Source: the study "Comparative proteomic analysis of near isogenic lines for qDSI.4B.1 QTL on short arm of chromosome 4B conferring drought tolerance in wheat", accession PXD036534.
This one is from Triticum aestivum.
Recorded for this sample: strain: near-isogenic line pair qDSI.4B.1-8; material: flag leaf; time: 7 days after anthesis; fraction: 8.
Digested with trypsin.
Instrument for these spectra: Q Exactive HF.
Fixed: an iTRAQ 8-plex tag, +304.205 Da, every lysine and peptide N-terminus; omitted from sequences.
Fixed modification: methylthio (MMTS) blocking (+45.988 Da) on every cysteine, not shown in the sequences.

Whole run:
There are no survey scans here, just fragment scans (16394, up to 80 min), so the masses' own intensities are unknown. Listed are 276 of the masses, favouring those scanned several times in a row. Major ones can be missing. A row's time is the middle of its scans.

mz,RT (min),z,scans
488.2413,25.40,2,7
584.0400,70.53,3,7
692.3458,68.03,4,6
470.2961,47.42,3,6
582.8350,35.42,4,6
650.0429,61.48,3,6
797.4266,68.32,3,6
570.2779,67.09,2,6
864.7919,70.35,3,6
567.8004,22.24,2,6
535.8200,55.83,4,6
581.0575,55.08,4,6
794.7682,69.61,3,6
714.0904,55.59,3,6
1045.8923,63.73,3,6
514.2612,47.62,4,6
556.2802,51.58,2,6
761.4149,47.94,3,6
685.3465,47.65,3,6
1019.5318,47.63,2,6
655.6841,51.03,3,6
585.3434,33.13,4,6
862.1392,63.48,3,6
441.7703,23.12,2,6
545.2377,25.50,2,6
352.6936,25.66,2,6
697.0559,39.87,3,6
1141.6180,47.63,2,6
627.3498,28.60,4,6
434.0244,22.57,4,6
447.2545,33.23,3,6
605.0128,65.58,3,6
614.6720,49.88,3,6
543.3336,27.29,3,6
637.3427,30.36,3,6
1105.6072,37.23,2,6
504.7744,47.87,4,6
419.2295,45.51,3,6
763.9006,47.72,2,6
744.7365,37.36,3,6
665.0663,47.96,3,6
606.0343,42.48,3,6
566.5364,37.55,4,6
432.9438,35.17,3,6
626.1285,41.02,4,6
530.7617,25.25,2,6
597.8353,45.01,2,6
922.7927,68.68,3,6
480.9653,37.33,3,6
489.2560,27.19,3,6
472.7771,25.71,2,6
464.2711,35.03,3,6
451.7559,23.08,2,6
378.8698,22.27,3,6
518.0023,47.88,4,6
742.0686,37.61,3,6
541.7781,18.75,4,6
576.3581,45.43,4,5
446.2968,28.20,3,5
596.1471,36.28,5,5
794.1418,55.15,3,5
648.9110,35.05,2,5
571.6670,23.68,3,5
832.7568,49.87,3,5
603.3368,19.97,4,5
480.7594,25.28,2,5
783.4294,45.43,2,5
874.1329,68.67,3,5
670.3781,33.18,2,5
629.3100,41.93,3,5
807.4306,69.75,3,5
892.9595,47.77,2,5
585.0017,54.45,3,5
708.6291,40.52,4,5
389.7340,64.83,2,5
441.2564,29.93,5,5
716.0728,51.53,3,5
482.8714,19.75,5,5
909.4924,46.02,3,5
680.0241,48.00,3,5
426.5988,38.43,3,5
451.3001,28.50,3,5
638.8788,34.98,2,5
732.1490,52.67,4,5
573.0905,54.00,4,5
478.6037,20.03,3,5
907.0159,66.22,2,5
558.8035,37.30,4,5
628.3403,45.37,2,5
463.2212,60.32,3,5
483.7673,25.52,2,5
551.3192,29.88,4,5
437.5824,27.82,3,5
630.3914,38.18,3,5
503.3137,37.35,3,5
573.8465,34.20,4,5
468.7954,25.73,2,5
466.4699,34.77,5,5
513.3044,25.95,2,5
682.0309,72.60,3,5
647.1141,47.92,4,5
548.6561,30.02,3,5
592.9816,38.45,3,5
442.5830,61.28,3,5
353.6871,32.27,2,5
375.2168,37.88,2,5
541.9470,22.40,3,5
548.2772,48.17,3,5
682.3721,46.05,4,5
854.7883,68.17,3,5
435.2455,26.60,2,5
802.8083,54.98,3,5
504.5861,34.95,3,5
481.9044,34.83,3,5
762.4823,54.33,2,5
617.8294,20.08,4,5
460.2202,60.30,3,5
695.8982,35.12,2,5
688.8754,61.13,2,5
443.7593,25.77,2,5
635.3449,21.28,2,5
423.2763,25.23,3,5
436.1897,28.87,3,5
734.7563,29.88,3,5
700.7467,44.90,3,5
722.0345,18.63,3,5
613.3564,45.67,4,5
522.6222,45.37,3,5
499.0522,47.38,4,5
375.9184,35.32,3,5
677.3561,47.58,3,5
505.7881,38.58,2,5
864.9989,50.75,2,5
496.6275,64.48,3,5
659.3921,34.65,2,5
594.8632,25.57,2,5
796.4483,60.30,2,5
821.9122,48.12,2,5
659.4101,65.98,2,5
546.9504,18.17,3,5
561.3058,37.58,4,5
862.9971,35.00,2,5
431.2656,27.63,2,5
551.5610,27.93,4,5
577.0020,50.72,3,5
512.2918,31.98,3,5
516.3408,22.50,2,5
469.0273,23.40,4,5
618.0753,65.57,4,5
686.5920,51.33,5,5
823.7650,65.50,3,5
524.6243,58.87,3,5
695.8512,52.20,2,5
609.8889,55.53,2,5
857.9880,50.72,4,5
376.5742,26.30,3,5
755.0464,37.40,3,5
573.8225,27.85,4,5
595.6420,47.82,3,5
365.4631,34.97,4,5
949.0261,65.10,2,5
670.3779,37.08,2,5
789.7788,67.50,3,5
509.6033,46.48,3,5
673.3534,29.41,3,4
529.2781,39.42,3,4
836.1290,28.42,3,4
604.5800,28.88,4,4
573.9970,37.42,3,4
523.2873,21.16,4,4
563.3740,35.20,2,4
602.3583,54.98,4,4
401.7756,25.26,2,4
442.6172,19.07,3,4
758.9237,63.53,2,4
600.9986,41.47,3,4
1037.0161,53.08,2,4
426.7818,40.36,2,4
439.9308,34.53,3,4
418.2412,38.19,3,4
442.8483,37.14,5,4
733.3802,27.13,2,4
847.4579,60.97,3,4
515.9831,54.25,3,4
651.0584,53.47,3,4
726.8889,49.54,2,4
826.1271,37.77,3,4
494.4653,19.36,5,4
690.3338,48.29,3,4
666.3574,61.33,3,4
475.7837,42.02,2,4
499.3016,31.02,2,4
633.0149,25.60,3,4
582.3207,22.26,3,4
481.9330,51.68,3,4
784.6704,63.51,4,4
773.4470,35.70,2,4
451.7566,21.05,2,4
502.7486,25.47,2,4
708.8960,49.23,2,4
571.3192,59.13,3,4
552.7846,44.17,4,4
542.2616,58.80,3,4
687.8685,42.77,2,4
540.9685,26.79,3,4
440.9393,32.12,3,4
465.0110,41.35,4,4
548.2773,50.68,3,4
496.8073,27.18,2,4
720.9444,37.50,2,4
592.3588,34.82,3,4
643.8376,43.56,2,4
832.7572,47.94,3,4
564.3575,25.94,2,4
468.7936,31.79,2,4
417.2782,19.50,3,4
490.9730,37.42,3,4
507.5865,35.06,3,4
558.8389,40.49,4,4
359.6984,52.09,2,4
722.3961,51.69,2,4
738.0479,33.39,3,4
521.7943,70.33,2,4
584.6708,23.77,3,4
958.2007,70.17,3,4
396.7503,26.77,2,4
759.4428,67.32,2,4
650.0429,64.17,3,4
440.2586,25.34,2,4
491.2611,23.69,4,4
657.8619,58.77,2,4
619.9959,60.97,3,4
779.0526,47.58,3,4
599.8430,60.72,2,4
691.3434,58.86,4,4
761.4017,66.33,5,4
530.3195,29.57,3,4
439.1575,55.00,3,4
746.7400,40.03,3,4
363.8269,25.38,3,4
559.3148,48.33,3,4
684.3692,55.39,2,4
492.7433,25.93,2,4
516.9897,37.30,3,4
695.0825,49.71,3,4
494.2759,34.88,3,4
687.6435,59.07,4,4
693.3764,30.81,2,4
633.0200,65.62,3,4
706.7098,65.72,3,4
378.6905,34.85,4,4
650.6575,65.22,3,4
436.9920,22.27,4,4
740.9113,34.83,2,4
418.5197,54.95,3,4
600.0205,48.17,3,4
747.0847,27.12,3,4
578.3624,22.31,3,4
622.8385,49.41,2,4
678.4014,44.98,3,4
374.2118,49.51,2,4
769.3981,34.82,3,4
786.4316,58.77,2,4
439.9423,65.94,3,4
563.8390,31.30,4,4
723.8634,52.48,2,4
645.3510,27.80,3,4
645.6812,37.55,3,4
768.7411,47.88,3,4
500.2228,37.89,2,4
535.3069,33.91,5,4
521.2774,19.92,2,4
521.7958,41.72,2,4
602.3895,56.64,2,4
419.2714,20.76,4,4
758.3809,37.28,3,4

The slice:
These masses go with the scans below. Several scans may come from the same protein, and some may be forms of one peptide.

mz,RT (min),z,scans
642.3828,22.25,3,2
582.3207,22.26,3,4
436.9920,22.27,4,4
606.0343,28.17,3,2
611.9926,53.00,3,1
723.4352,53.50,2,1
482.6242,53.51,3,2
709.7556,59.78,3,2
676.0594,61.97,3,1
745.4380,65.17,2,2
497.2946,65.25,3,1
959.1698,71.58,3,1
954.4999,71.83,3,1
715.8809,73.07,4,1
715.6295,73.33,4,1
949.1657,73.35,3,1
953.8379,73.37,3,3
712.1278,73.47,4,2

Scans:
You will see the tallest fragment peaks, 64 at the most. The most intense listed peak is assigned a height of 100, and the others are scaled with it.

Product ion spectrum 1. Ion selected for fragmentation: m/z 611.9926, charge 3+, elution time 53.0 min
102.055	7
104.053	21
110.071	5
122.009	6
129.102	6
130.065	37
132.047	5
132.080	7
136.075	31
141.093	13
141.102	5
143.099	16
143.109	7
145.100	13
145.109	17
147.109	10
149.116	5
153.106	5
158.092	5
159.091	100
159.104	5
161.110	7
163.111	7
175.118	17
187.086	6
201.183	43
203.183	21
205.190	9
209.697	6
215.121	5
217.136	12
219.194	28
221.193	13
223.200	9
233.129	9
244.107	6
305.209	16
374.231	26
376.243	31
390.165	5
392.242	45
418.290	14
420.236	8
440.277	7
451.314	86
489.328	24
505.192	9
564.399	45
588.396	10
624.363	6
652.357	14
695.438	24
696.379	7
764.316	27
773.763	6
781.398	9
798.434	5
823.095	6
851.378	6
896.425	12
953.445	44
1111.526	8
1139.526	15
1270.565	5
Assigned peaks: 451.31: y1 +K, 564.40: y2 +I, 695.44: y3 +M, 392.24: b1 +S, 652.36: b3 +PY, 781.40: b4 +E, 896.43: b5 +D, 953.45: b6 +G, 1139.53: b7 +W, 1270.57: b8 +M, 624.36: a3, 1111.53: a7, 244.11: internal-GW, 390.17: internal-PYE, 505.19: internal-PYED, 102.06: immonium E, 104.05: immonium M, 136.08: immonium Y, 159.09: immonium W, 305.21: intact tag
Matches: {"SPYEDGWMIK": "99%"}

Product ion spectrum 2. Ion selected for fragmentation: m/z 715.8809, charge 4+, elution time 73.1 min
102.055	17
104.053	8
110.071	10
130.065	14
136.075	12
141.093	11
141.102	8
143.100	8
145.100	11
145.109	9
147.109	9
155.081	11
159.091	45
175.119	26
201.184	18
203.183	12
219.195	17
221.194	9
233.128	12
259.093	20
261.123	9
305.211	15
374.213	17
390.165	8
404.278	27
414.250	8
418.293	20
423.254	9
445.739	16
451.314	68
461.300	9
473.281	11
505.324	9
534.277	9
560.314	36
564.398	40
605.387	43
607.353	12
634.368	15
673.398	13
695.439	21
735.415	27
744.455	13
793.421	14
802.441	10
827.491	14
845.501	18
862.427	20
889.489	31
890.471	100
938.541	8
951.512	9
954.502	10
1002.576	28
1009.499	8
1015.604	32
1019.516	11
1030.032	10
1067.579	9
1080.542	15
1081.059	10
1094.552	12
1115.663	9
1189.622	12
Assigned peaks: 451.31: y1 +K, 564.40: y2 +I, 695.44: y3 +M, 938.54: y5 +GW, 1067.58: y6 +E, 418.29: b1 +L, 505.32: b2 +S, 634.37: b3 +E, 735.42: b4 +T, 889.49: b6 +PG, 1002.58: b7 +L, 1115.66: b8 +I, 390.17: internal-PYE, 102.06: immonium E, 104.05: immonium M, 136.08: immonium Y, 159.09: immonium W, 305.21: intact tag
Matches: {"LSETPGLINSSPYEEGWMIK at M+1": "98%"}

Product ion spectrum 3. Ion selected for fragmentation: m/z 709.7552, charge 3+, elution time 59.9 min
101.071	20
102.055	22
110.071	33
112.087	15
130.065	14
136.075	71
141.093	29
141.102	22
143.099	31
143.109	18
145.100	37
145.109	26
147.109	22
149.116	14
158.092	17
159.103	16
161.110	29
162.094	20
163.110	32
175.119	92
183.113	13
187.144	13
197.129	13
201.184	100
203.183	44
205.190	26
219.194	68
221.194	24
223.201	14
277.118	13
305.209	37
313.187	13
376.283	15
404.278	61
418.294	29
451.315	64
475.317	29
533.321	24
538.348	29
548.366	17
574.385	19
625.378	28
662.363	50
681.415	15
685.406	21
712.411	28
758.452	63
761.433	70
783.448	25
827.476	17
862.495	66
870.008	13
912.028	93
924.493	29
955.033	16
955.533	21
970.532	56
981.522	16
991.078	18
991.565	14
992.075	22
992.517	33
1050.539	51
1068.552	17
Assigned peaks: 175.12: y1 +R, 758.45: y7, 970.53: y9 +PD, 862.50: y16++, 404.28: b1 +V, 475.32: b2 +A, 574.39: b3 +V, 685.41: b10++, 870.01: b14++, 158.09: y1-NH3, 712.41: b11-NH3++, 376.28: a1, 112.09: immonium R-NH3, 305.21: intact tag
Matches: {"VAVVTINRPDALNALTR": "90%"}

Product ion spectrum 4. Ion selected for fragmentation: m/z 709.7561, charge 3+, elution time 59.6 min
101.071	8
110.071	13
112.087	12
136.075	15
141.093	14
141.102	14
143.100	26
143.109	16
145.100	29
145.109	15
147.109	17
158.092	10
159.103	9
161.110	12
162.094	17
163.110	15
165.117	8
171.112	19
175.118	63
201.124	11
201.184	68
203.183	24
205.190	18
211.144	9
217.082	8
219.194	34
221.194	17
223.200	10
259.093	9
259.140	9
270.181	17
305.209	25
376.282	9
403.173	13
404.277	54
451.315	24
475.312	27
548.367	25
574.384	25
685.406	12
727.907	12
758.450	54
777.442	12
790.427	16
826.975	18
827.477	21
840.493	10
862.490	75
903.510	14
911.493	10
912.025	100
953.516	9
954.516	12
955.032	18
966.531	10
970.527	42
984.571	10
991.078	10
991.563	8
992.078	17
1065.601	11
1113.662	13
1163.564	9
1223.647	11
Same precursor as scan 3 and at about the same time. The peaks in common include that scan's b1, b2, b3, b10++, y1, y7, y9 and y16++.
Assigned peaks: 175.12: y1 +R, 758.45: y7, 970.53: y9 +PD, 727.91: y13++, 777.44: y14++ +V, 826.98: y15++ +V, 862.49: y16++ +A, 404.28: b1 +V, 475.31: b2 +A, 574.38: b3 +V, 685.41: b10++, 158.09: y1-NH3, 259.14: y2-NH3, 1223.65: y11-NH3, 376.28: a1, 270.18: internal-AVV, 112.09: immonium R-NH3, 305.21: intact tag, 827.48: y15++ M+1
Matches: {"VAVVTINRPDALNALTR": "90%"}

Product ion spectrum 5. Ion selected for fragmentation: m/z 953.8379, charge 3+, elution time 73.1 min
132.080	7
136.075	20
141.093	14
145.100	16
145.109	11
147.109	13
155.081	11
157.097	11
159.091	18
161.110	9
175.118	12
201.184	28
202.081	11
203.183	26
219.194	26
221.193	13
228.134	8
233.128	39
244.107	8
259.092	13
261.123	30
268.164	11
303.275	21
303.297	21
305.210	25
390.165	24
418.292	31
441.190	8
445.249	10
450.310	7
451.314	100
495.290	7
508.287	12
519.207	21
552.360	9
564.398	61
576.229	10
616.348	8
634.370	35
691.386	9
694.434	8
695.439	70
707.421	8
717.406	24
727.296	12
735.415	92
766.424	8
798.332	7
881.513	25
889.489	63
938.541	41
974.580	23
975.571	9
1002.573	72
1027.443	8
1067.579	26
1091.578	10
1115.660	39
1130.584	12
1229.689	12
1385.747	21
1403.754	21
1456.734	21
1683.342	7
Assigned peaks: 451.31: y1 +K, 564.40: y2 +I, 695.44: y3 +M, 881.51: y4 +W, 938.54: y5 +G, 1067.58: y6 +E, 1456.73: y9 +PYE, 418.29: b1 +L, 634.37: b3 +SE, 735.42: b4 +T, 889.49: b6 +PG, 1002.57: b7 +L, 1115.66: b8 +I, 1229.69: b9 +N, 1403.75: b11 +SS, 616.35: b3-H2O, 717.41: b4-H2O, 1385.75: b11-H2O, 707.42: a4, 974.58: a7, 155.08: internal-PG, 202.08: internal-NS, 228.13: internal-IN, 233.13: internal-PY-CO, 244.11: internal-GW, 259.09: internal-EE, 261.12: internal-PY, 268.16: internal-PGL, 390.17: internal-PYE, 495.29: internal-PGLIN, 519.21: internal-PYEE, 576.23: internal-PYEEG, 136.08: immonium Y, 159.09: immonium W, 305.21: intact tag
Matches: {"LSETPGLINSSPYEEGWMIK": "99%"}

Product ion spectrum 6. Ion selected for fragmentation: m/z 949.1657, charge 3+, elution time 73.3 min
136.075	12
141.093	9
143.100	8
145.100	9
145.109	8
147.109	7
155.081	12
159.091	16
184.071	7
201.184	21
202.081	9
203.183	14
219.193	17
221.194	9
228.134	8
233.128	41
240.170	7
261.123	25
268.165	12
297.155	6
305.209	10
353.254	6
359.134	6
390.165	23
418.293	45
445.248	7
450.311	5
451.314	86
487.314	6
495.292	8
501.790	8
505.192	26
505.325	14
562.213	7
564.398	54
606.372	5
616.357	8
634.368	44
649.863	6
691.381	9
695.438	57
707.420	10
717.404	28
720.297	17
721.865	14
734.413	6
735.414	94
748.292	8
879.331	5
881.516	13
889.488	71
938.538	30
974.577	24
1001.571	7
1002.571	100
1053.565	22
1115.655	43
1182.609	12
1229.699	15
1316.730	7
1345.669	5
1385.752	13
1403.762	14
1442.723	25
Relative to scan 1, this peptide measures about 1011.52 Da heavier. Recurring here: that scan's y1, y2 and y3. Moved by the same mass: scan 1's b1 to 1403.76 (b11 here).
Assigned peaks: 451.31: y1 +K, 564.40: y2 +I, 695.44: y3 +M, 881.52: y4 +W, 938.54: y5 +G, 1053.57: y6 +D, 1182.61: y7 +E, 1345.67: y8 +Y, 1442.72: y9 +P, 721.87: y9++, 418.29: b1 +L, 505.33: b2 +S, 634.37: b3 +E, 735.41: b4 +T, 889.49: b6 +PG, 1002.57: b7 +L, 1115.66: b8 +I, 1229.70: b9 +N, 1316.73: b10 +S, 1403.76: b11 +S, 487.31: b2-H2O, 616.36: b3-H2O, 717.40: b4-H2O, 1385.75: b11-H2O, 606.37: a3, 707.42: a4, 974.58: a7, 155.08: internal-PG, 184.07: internal-NS-H2O, 202.08: internal-NS, 228.13: internal-IN, 233.13: internal-PY-CO, 261.12: internal-PY, 268.17: internal-PGL, 359.13: internal-DGW, 390.17: internal-PYE, 495.29: internal-PGLIN, 505.19: internal-PYED, 562.21: internal-PYEDG, 748.29: internal-PYEDGW, 136.08: immonium Y, 159.09: immonium W, 305.21: intact tag
Matches: {"LSETPGLINSSPYEDGWMIK": "99%"}

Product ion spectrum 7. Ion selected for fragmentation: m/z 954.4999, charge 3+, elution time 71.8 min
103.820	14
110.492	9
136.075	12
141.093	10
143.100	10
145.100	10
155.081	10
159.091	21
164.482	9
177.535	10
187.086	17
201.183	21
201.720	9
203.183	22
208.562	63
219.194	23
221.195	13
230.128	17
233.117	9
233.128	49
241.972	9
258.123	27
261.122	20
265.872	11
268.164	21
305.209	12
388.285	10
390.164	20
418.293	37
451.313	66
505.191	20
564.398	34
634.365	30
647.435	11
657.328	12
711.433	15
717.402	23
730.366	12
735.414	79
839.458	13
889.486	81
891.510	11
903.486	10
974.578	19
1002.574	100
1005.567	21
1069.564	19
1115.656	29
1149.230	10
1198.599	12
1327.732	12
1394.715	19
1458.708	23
Compared with scan 6, this peptide measures about 16.00 Da heavier. Recurring here: that scan's b1, b3, b4, b6, b7, b8, y1 and y2. Shifted by that mass: that scan's y3 to 711.43, y6 to 1069.56, y7 to 1198.60, y9 to 1458.71.
Assigned peaks: 451.31: y1 +K, 564.40: y2 +I, 711.43: y3 +M[Oxidation], 1069.56: y6 +DGW, 1198.60: y7 +E, 1458.71: y9 +PY, 418.29: b1 +L, 634.37: b3 +SE, 735.41: b4 +T, 889.49: b6 +PG, 1002.57: b7 +L, 1115.66: b8 +I, 647.44: y3-CH4SO, 1394.72: y9-CH4SO, 717.40: b4-H2O, 974.58: a7, 155.08: internal-PG, 233.13: internal-PY-CO, 261.12: internal-PY, 268.16: internal-PGL, 390.16: internal-PYE, 505.19: internal-PYED, 136.08: immonium Y, 159.09: immonium W, 305.21: intact tag
Matches: {"LSETPGLINSSPYEDGWM[Oxidation]IK": "99%"}

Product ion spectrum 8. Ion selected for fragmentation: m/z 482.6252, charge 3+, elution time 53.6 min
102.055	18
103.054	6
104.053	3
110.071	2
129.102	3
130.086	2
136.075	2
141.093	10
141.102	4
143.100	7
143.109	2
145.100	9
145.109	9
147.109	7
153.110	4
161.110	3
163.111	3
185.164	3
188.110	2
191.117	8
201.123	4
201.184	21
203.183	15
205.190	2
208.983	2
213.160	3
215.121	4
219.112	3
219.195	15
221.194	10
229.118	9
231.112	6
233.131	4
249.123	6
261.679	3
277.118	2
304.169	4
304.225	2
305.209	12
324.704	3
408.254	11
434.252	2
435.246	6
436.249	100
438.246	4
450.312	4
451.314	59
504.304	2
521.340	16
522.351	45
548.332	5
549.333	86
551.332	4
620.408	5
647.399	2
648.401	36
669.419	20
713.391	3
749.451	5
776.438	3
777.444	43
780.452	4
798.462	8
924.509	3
Assigned peaks: 451.31: y1 +K, 522.35: y2 +A, 261.68: y2++, 669.42: y3 +F, 798.46: y4 +E, 436.25: b1 +M, 549.33: b2 +I, 648.40: b3 +V, 777.44: b4 +E, 924.51: b5 +F, 780.45: y4-H2O, 408.25: a1, 521.34: a2, 620.41: a3, 749.45: a4, 185.16: internal-IV-CO, 191.12: internal-FA-CO, 201.12: internal-VE-CO, 213.16: internal-IV, 219.11: internal-FA, 229.12: internal-VE, 249.12: internal-EF-CO, 277.12: internal-EF, 102.06: immonium E, 104.05: immonium M, 305.21: intact tag
Matches: {"MIVEFAK": "99%"}

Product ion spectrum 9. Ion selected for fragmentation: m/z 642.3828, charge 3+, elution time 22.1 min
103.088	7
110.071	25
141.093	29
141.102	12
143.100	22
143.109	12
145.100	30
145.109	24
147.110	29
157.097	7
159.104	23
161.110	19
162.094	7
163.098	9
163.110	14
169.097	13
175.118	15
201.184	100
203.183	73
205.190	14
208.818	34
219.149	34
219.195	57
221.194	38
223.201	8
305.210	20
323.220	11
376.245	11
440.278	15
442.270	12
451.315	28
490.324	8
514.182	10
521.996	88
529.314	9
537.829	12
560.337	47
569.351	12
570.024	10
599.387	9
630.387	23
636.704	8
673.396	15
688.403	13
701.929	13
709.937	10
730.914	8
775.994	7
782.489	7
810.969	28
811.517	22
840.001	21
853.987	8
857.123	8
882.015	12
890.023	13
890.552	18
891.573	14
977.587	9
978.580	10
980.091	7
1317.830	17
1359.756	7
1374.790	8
Assigned peaks: -
Matches: no reliable match

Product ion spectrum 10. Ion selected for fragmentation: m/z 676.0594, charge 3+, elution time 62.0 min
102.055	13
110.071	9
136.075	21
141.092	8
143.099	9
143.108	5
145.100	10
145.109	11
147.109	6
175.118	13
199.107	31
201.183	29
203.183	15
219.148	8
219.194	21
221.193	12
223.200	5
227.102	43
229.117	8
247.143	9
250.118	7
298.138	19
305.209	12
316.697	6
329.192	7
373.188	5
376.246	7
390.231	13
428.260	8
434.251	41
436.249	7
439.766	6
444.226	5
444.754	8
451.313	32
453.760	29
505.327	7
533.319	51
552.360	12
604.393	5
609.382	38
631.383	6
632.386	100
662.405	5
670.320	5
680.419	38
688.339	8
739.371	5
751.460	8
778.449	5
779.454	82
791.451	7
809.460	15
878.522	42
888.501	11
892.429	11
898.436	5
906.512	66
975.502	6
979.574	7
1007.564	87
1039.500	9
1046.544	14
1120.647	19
Assigned peaks: 451.31: y1 +K, 552.36: y2 +T, 609.38: y3 +G, 680.42: y4 +A, 809.46: y5 +E, 906.51: y6 +P, 453.76: y6++, 434.25: b1 +E, 533.32: b2 +V, 632.39: b3 +V, 779.45: b4 +F, 878.52: b5 +V, 1007.56: b6 +E, 1120.65: b7 +L, 662.41: y4-H2O, 791.45: y5-H2O, 888.50: y6-H2O, 444.75: y6-H2O++, 505.33: a2, 604.39: a3, 751.46: a4, 979.57: a6, 199.11: internal-PE-CO, 219.15: internal-VF-CO, 227.10: internal-PE, 229.12: internal-VE, 247.14: internal-VF, 298.14: internal-PEA, 102.06: immonium E, 305.21: intact tag
Matches: {"EVVFVELPEAGTK": "99%"}

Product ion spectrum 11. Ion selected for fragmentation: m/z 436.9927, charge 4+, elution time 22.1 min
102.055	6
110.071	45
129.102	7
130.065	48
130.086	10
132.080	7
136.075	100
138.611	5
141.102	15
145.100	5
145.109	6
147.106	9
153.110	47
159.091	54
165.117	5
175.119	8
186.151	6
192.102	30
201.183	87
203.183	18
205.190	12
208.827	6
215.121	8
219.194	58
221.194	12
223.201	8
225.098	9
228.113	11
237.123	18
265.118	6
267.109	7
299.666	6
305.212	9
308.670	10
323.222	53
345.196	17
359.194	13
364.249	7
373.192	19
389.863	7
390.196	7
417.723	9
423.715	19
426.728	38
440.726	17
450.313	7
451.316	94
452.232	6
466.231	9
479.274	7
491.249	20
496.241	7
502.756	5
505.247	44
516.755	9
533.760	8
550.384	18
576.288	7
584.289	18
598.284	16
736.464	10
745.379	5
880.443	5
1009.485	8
Assigned peaks: 451.32: y1 +K, 550.38: y2 +V, 736.46: y3 +W, 880.44: b5, 440.73: b5++, 1009.49: b6 +E, 505.25: b6++, 598.28: b7++ +W, 496.24: b6-H2O++, 102.06: immonium E, 110.07: immonium H, 136.08: immonium Y, 159.09: immonium W, 305.21: intact tag
Matches: {"YTSSHEWVK": "90%"}

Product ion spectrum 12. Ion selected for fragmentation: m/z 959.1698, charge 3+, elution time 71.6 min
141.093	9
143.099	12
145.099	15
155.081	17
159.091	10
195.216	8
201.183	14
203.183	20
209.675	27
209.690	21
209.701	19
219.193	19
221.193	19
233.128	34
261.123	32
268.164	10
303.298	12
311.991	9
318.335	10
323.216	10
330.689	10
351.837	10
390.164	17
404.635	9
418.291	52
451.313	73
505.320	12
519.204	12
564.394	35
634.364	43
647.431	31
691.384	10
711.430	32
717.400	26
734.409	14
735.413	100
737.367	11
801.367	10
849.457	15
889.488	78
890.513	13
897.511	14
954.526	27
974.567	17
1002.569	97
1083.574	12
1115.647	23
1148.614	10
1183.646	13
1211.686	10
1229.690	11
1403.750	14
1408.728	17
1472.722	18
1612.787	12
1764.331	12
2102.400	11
Compared with scan 5, the neutral mass is about 16.00 Da heavier. Shared peaks include scan 5's b4, b6, b7, b8, b9, b11, y1 and y2. Shifted by that mass: scan 5's y3 to 711.43, y4 to 897.51, y5 to 954.53, y6 to 1083.57, y9 to 1472.72.
Assigned peaks: 451.31: y1 +K, 564.39: y2 +I, 711.43: y3 +M[Oxidation], 897.51: y4 +W, 954.53: y5 +G, 1083.57: y6 +E, 1472.72: y9 +PYE, 418.29: b1 +L, 505.32: b2 +S, 634.36: b3 +E, 735.41: b4 +T, 889.49: b6 +PG, 1002.57: b7 +L, 1115.65: b8 +I, 1229.69: b9 +N, 1403.75: b11 +SS, 647.43: y3-CH4SO, 1148.61: y7-CH4SO, 1408.73: y9-CH4SO, 717.40: b4-H2O, 1211.69: b9-H2O, 974.57: a7, 155.08: internal-PG, 233.13: internal-PY-CO, 261.12: internal-PY, 268.16: internal-PGL, 390.16: internal-PYE, 519.20: internal-PYEE, 159.09: immonium W
Matches: {"LSETPGLINSSPYEEGWM[Oxidation]IK": "99%"}

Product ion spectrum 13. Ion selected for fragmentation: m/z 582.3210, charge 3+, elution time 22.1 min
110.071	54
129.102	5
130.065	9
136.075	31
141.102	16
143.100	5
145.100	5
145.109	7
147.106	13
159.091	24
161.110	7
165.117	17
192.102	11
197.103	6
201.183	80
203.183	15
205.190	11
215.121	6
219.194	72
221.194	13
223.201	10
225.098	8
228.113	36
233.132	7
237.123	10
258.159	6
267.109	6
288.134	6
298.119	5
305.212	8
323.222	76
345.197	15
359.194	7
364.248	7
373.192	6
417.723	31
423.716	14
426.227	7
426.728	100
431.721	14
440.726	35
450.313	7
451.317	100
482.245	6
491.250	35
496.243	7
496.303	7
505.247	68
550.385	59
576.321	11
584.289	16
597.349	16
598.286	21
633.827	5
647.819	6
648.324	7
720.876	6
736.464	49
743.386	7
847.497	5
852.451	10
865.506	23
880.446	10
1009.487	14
The same neutral mass as scan 11, in a different charge state and at about the same time. The peaks in common include scan 11's b5, b5++, b6, b6++, b7++, y1, y2 and y3.
Assigned peaks: 451.32: y1 +K, 550.39: y2 +V, 736.46: y3 +W, 865.51: y4 +E, 743.39: b4, 880.45: b5 +H, 440.73: b5++, 1009.49: b6 +E, 505.25: b6++, 598.29: b7++ +W, 647.82: b8++ +V, 847.50: y4-H2O, 431.72: b5-H2O++, 496.24: b6-H2O++, 852.45: a5, 576.32: p-H2O+++, 197.10: internal-SH-CO, 225.10: internal-SH, 267.11: internal-HE, 110.07: immonium H, 136.08: immonium Y, 159.09: immonium W, 305.21: intact tag, 648.32: b8++ M+1
Matches: {"YTSSHEWVK": "98%"}

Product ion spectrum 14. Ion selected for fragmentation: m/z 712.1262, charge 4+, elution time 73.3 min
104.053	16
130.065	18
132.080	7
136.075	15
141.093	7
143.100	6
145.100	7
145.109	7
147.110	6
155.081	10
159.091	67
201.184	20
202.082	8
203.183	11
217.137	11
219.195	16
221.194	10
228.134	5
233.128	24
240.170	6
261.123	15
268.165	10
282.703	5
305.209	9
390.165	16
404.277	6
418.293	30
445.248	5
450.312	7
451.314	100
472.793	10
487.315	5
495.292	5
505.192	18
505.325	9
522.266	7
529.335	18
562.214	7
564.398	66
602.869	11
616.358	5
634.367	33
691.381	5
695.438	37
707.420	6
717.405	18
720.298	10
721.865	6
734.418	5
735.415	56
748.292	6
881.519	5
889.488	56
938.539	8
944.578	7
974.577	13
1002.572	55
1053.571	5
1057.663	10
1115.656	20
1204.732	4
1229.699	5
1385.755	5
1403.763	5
Same neutral mass as scan 6, in a different charge state and at about the same time. Shared peaks include that scan's b11, y1, y2, y3, y4, y5, y6 and y9++.
Assigned peaks: 451.31: y1 +K, 564.40: y2 +I, 282.70: y2++, 695.44: y3 +M, 881.52: y4 +W, 938.54: y5 +G, 1053.57: y6 +D, 721.87: y9++ +PYE, 418.29: b1 +L, 505.33: b2 +S, 634.37: b3 +E, 735.42: b4 +T, 889.49: b6 +PG, 1002.57: b7 +L, 1115.66: b8 +I, 1229.70: b9 +N, 1403.76: b11 +SS, 487.32: b2-H2O, 616.36: b3-H2O, 717.41: b4-H2O, 1385.76: b11-H2O, 707.42: a4, 974.58: a7, 155.08: internal-PG, 202.08: internal-NS, 228.13: internal-IN, 233.13: internal-PY-CO, 261.12: internal-PY, 268.17: internal-PGL, 390.17: internal-PYE, 495.29: internal-PGLIN, 505.19: internal-PYED, 562.21: internal-PYEDG, 748.29: internal-PYEDGW, 104.05: immonium M, 136.08: immonium Y, 159.09: immonium W, 305.21: intact tag
Matches: {"LSETPGLINSSPYEDGWMIK": "99%"}

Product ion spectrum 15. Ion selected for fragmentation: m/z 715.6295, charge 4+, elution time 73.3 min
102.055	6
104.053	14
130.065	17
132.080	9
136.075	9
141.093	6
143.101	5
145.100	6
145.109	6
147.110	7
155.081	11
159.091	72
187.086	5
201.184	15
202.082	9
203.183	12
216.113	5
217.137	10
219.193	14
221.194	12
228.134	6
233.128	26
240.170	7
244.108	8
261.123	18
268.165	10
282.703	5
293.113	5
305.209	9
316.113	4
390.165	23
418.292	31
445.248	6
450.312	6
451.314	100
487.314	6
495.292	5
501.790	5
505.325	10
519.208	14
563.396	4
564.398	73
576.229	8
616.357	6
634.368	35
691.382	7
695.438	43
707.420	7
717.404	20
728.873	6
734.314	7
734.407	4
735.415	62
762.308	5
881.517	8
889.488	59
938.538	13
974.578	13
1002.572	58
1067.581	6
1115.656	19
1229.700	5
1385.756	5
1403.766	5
Same neutral mass as scan 5, in a different charge state and at about the same time. Shared peaks include scan 5's b9, b11, y1, y2, y3, y4, y5 and y6.
Assigned peaks: 451.31: y1 +K, 564.40: y2 +I, 282.70: y2++, 695.44: y3 +M, 881.52: y4 +W, 938.54: y5 +G, 1067.58: y6 +E, 728.87: y9++ +PYE, 418.29: b1 +L, 505.33: b2 +S, 634.37: b3 +E, 735.42: b4 +T, 889.49: b6 +PG, 1002.57: b7 +L, 1115.66: b8 +I, 1229.70: b9 +N, 1403.77: b11 +SS, 487.31: b2-H2O, 616.36: b3-H2O, 717.40: b4-H2O, 1385.76: b11-H2O, 707.42: a4, 974.58: a7, 155.08: internal-PG, 202.08: internal-NS, 216.11: internal-GW-CO, 228.13: internal-IN, 233.13: internal-PY-CO, 244.11: internal-GW, 261.12: internal-PY, 268.17: internal-PGL, 293.11: internal-YE, 316.11: internal-EEG, 390.17: internal-PYE, 495.29: internal-PGLIN, 519.21: internal-PYEE, 576.23: internal-PYEEG, 762.31: internal-PYEEGW, 102.06: immonium E, 104.05: immonium M, 136.08: immonium Y, 159.09: immonium W, 305.21: intact tag
Matches: {"LSETPGLINSSPYEEGWMIK": "99%"}

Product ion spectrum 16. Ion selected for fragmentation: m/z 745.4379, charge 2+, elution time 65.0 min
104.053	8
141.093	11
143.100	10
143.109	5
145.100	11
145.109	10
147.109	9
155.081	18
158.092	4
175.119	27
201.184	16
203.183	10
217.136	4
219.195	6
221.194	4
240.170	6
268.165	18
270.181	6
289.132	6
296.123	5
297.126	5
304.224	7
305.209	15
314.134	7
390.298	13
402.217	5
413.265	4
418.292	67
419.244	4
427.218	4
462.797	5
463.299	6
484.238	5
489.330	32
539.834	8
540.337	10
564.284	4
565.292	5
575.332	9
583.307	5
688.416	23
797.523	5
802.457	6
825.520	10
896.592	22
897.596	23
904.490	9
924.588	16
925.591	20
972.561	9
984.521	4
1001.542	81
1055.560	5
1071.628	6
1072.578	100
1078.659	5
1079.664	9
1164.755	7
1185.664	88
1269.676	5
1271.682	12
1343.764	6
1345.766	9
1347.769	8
Assigned peaks: 175.12: y1 +R, 419.24: y3 +LM, 575.33: y5 +GV, 688.42: y6 +L, 904.49: y8 +SE, 1001.54: y9 +P, 1072.58: y10 +A, 418.29: b1 +I, 489.33: b2 +A, 802.46: b5 +PSE, 972.56: b7 +LG, 1071.63: b8 +V, 158.09: y1-NH3, 289.13: y2-NH3, 402.22: y3-NH3, 984.52: y9-NH3, 1055.56: y10-NH3, 390.30: a1, 270.18: internal-LGV, 296.12: internal-PSE-H2O, 314.13: internal-PSE, 427.22: internal-PSEL, 484.24: internal-PSELG, 583.31: internal-PSELGV, 104.05: immonium M
Matches: {"IAPSELGVLMR": "99%"}

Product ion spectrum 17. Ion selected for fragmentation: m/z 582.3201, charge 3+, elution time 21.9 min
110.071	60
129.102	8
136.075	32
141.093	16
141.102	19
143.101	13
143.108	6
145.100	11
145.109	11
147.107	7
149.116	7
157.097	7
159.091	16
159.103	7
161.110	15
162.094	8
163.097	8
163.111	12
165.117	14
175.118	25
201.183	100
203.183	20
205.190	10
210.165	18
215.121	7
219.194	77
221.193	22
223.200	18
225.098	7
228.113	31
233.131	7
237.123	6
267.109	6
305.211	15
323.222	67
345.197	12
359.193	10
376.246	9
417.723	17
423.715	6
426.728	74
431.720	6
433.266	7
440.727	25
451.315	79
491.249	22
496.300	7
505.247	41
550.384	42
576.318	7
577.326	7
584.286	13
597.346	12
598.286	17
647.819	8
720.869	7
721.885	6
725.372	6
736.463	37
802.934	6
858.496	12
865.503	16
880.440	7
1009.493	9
Same precursor as scan 13 and at about the same time. Shared peaks include scan 13's b6, b6++, b7++, b8++, y1, y2, y3 and y4.
Assigned peaks: 451.32: y1 +K, 550.38: y2 +V, 736.46: y3 +W, 865.50: y4 +E, 880.44: b5, 440.73: b5++, 1009.49: b6 +E, 505.25: b6++, 598.29: b7++ +W, 647.82: b8++ +V, 725.37: b4-H2O, 431.72: b5-H2O++, 576.32: p-H2O+++, 110.07: immonium H, 136.08: immonium Y, 159.09: immonium W, 305.21: intact tag
Matches: {"YTSSHEWVK": "95%"}

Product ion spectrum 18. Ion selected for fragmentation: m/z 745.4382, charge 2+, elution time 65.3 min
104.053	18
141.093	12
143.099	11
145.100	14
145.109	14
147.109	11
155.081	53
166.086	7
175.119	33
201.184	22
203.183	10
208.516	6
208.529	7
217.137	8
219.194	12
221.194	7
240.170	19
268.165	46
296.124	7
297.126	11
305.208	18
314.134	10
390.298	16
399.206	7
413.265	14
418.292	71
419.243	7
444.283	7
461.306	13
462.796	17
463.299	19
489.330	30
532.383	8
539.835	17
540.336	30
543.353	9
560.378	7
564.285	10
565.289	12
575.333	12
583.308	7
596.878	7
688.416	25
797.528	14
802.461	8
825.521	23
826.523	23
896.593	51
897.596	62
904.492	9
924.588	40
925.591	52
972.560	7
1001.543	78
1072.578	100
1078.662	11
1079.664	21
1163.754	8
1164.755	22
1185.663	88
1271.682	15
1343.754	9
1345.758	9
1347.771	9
Same precursor as scan 16 and at about the same time. Shared peaks include that scan's b7, y1, y3, y5, y6, y8, y9 and y10.
Assigned peaks: 175.12: y1 +R, 419.24: y3 +LM, 575.33: y5 +GV, 688.42: y6 +L, 904.49: y8 +SE, 1001.54: y9 +P, 1072.58: y10 +A, 418.29: b1 +I, 489.33: b2 +A, 802.46: b5 +PSE, 972.56: b7 +LG, 390.30: a1, 296.12: internal-PSE-H2O, 314.13: internal-PSE, 583.31: internal-PSELGV, 104.05: immonium M
Matches: {"IAPSELGVLMR": "99%"}

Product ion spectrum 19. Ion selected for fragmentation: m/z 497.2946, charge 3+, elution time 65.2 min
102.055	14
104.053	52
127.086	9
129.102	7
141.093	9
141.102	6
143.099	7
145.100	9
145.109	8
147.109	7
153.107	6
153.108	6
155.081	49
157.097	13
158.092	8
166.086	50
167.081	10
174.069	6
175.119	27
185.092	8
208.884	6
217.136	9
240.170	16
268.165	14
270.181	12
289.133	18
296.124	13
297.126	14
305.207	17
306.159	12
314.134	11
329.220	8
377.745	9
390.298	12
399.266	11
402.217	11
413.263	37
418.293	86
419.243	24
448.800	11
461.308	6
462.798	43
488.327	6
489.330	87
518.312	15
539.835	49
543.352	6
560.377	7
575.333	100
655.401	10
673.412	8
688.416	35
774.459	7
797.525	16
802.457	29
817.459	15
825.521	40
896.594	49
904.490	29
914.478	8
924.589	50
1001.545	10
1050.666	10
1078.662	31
Same neutral mass as scan 18, at another charge and at about the same time. Shared peaks include scan 18's b2, b5, y1, y3, y5, y6, y8 and y9.
Assigned peaks: 175.12: y1 +R, 306.16: y2 +M, 419.24: y3 +L, 518.31: y4 +V, 575.33: y5 +G, 688.42: y6 +L, 817.46: y7 +E, 904.49: y8 +S, 1001.55: y9 +P, 418.29: b1 +I, 489.33: b2 +A, 673.41: b4 +PS, 802.46: b5 +E, 158.09: y1-NH3, 289.13: y2-NH3, 402.22: y3-NH3, 655.40: b4-H2O, 390.30: a1, 129.10: internal-GV-CO, 157.10: internal-GV, 167.08: internal-PS-H2O, 185.09: internal-PS, 270.18: internal-LGV, 296.12: internal-PSE-H2O, 314.13: internal-PSE, 102.06: immonium E, 104.05: immonium M
Matches: {"IAPSELGVLMR": "99%"}

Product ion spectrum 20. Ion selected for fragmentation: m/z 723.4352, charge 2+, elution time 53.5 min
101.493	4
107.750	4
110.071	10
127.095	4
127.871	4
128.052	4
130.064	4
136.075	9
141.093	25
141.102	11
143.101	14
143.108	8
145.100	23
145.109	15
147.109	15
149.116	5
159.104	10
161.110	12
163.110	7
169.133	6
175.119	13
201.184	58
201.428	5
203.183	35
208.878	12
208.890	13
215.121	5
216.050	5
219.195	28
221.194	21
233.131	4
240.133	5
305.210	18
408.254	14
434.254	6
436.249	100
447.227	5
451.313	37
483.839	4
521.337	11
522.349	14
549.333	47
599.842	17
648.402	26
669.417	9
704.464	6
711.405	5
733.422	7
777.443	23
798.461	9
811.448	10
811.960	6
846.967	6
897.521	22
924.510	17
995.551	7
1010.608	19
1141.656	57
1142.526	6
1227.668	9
Same neutral mass as scan 8, in a different charge state and at about the same time. Shared peaks include scan 8's b2, b3, b4, b5, y1, y2, y3 and y4.
Assigned peaks: 451.31: y1 +K, 522.35: y2 +A, 669.42: y3 +F, 798.46: y4 +E, 897.52: y5 +V, 1010.61: y6 +I, 436.25: b1 +M, 549.33: b2 +I, 648.40: b3 +V, 777.44: b4 +E, 924.51: b5 +F, 995.55: b6 +A, 408.25: a1, 521.34: a2, 305.21: intact tag
Matches: {"MIVEFAK": "99%"}

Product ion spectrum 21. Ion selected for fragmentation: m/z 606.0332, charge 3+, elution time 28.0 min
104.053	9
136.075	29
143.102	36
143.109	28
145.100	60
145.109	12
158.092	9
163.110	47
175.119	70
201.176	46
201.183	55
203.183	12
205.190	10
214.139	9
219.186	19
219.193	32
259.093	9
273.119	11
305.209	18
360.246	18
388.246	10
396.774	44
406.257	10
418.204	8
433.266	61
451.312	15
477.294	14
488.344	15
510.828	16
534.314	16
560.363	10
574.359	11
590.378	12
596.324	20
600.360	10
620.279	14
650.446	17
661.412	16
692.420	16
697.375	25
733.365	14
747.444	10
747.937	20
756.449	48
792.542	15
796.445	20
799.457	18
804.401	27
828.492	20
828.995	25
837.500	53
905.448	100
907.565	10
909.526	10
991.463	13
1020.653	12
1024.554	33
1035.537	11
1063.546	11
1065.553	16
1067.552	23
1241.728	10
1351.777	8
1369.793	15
Assigned peaks: 451.31: y1 +K, 1020.65: y6, 510.83: y6++, 560.36: y7++ +V, 692.42: y9++ +YT, 433.27: b1 +Q, 596.32: b2 +Y, 697.38: b3 +T, 796.45: b4 +V, 600.36: p-NH3+++, 104.05: immonium M, 136.08: immonium Y, 305.21: intact tag
Matches: {"QYTVVILM[Oxidation]PK": "45%", "something else": "55%"}
Apparently also in the isolation window: TALAMGADR, charge 2, m/z 605.33; its peaks: 175.12: y1, 418.20: y4, 477.29: b2, 590.38: b3, 620.28: y6, 661.41: b4, 733.37: y7, 804.40: y8, 1035.54: b8

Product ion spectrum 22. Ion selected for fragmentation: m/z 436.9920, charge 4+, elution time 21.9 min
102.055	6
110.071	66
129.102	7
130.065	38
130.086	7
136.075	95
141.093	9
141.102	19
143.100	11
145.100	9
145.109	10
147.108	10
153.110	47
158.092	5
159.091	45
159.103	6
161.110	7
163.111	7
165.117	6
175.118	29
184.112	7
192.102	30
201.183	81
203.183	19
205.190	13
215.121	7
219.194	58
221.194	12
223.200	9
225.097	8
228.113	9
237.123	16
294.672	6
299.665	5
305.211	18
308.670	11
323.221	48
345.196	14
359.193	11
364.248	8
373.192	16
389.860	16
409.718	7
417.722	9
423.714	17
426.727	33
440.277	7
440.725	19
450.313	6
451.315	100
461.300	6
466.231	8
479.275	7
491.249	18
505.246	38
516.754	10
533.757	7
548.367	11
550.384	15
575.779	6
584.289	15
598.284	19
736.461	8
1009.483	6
The same neutral mass as scan 17, at another charge and at about the same time. Shared peaks include scan 17's b5++, b6, b6++, b7++, y1, y2 and y3.
Assigned peaks: 451.32: y1 +K, 550.38: y2 +V, 736.46: y3 +W, 440.73: b5++, 1009.48: b6 +E, 505.25: b6++, 598.28: b7++ +W, 440.28: a1, 102.06: immonium E, 110.07: immonium H, 136.08: immonium Y, 159.09: immonium W, 305.21: intact tag
Matches: {"YTSSHEWVK": "95%"}

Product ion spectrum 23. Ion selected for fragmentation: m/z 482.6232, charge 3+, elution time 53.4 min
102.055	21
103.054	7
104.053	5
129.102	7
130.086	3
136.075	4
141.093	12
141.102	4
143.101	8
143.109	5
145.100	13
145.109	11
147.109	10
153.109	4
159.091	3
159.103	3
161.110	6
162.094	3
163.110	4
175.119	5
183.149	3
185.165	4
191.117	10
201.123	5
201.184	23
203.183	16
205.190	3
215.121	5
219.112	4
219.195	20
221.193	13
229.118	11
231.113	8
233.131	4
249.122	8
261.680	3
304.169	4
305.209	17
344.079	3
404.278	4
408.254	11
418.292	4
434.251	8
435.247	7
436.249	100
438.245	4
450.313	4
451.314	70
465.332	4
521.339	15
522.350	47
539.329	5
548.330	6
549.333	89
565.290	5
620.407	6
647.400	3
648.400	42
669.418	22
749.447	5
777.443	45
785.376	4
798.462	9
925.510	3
The same precursor as scan 8 and at about the same time. The peaks in common include scan 8's b2, b3, b4, y1, y2, y2++, y3 and y4.
Assigned peaks: 451.31: y1 +K, 522.35: y2 +A, 261.68: y2++, 669.42: y3 +F, 798.46: y4 +E, 436.25: b1 +M, 549.33: b2 +I, 648.40: b3 +V, 777.44: b4 +E, 408.25: a1, 521.34: a2, 620.41: a3, 749.45: a4, 191.12: internal-FA-CO, 201.12: internal-VE-CO, 219.11: internal-FA, 229.12: internal-VE, 102.06: immonium E, 104.05: immonium M, 305.21: intact tag
Matches: {"MIVEFAK": "99%"}

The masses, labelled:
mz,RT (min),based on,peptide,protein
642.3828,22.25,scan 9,not assigned,-
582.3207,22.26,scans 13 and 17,YTSSHEWVK,Glycine cleavage system H protein (A0A3B6NSE8)
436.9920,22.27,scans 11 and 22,YTSSHEWVK,Glycine cleavage system H protein (A0A3B6NSE8)
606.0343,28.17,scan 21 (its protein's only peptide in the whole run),QYTVVILM[Oxidation]PK (only a guess),"Zinc protease PQQL-like (A0A3B6FPQ9), if the peptide is right (rests on one peptide)"
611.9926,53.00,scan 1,SPYEDGWMIK,a variant or close relative of Glycine cleavage system H protein (A0A3B6NSE8)
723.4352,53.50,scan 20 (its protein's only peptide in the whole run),MIVEFAK,Arginine/serine-rich splicing factor (A0A9R1F8Y0) (rests on one peptide)
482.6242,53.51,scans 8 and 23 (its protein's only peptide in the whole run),MIVEFAK,Arginine/serine-rich splicing factor (A0A9R1F8Y0) (rests on one peptide)
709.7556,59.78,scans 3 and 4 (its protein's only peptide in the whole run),VAVVTINRPDALNALTR,Uncharacterized protein (A0A3B6JIP9) (rests on one peptide)
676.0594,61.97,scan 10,EVVFVELPEAGTK,Glycine cleavage system H protein (A0A3B6NSE8)
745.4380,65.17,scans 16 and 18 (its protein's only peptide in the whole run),IAPSELGVLMR,CaM13-7A (rests on one peptide)
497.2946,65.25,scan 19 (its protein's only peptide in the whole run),IAPSELGVLMR,CaM13-7A (rests on one peptide)
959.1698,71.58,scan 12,LSETPGLINSSPYEEGWM[Oxidation]IK,Glycine cleavage system H protein (A0A3B6NSE8)
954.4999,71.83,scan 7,LSETPGLINSSPYEDGWM[Oxidation]IK,a variant or close relative of Glycine cleavage system H protein (A0A3B6NSE8)
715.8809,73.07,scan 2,LSETPGLINSSPYEEGWMIK at M+1,Glycine cleavage system H protein (A0A3B6NSE8)
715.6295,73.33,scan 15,LSETPGLINSSPYEEGWMIK,Glycine cleavage system H protein (A0A3B6NSE8)
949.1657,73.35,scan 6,LSETPGLINSSPYEDGWMIK,a variant or close relative of Glycine cleavage system H protein (A0A3B6NSE8)
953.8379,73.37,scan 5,LSETPGLINSSPYEEGWMIK,Glycine cleavage system H protein (A0A3B6NSE8)
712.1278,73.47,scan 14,LSETPGLINSSPYEDGWMIK,a variant or close relative of Glycine cleavage system H protein (A0A3B6NSE8)

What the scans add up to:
- Scans 1, 2, 5, 6, 7, 10, 11, 12, 13, 14, 15, 17 and 22: 5 peptides of Glycine cleavage system H protein (LOC543355, A0A3B6NSE8) or of its close relatives.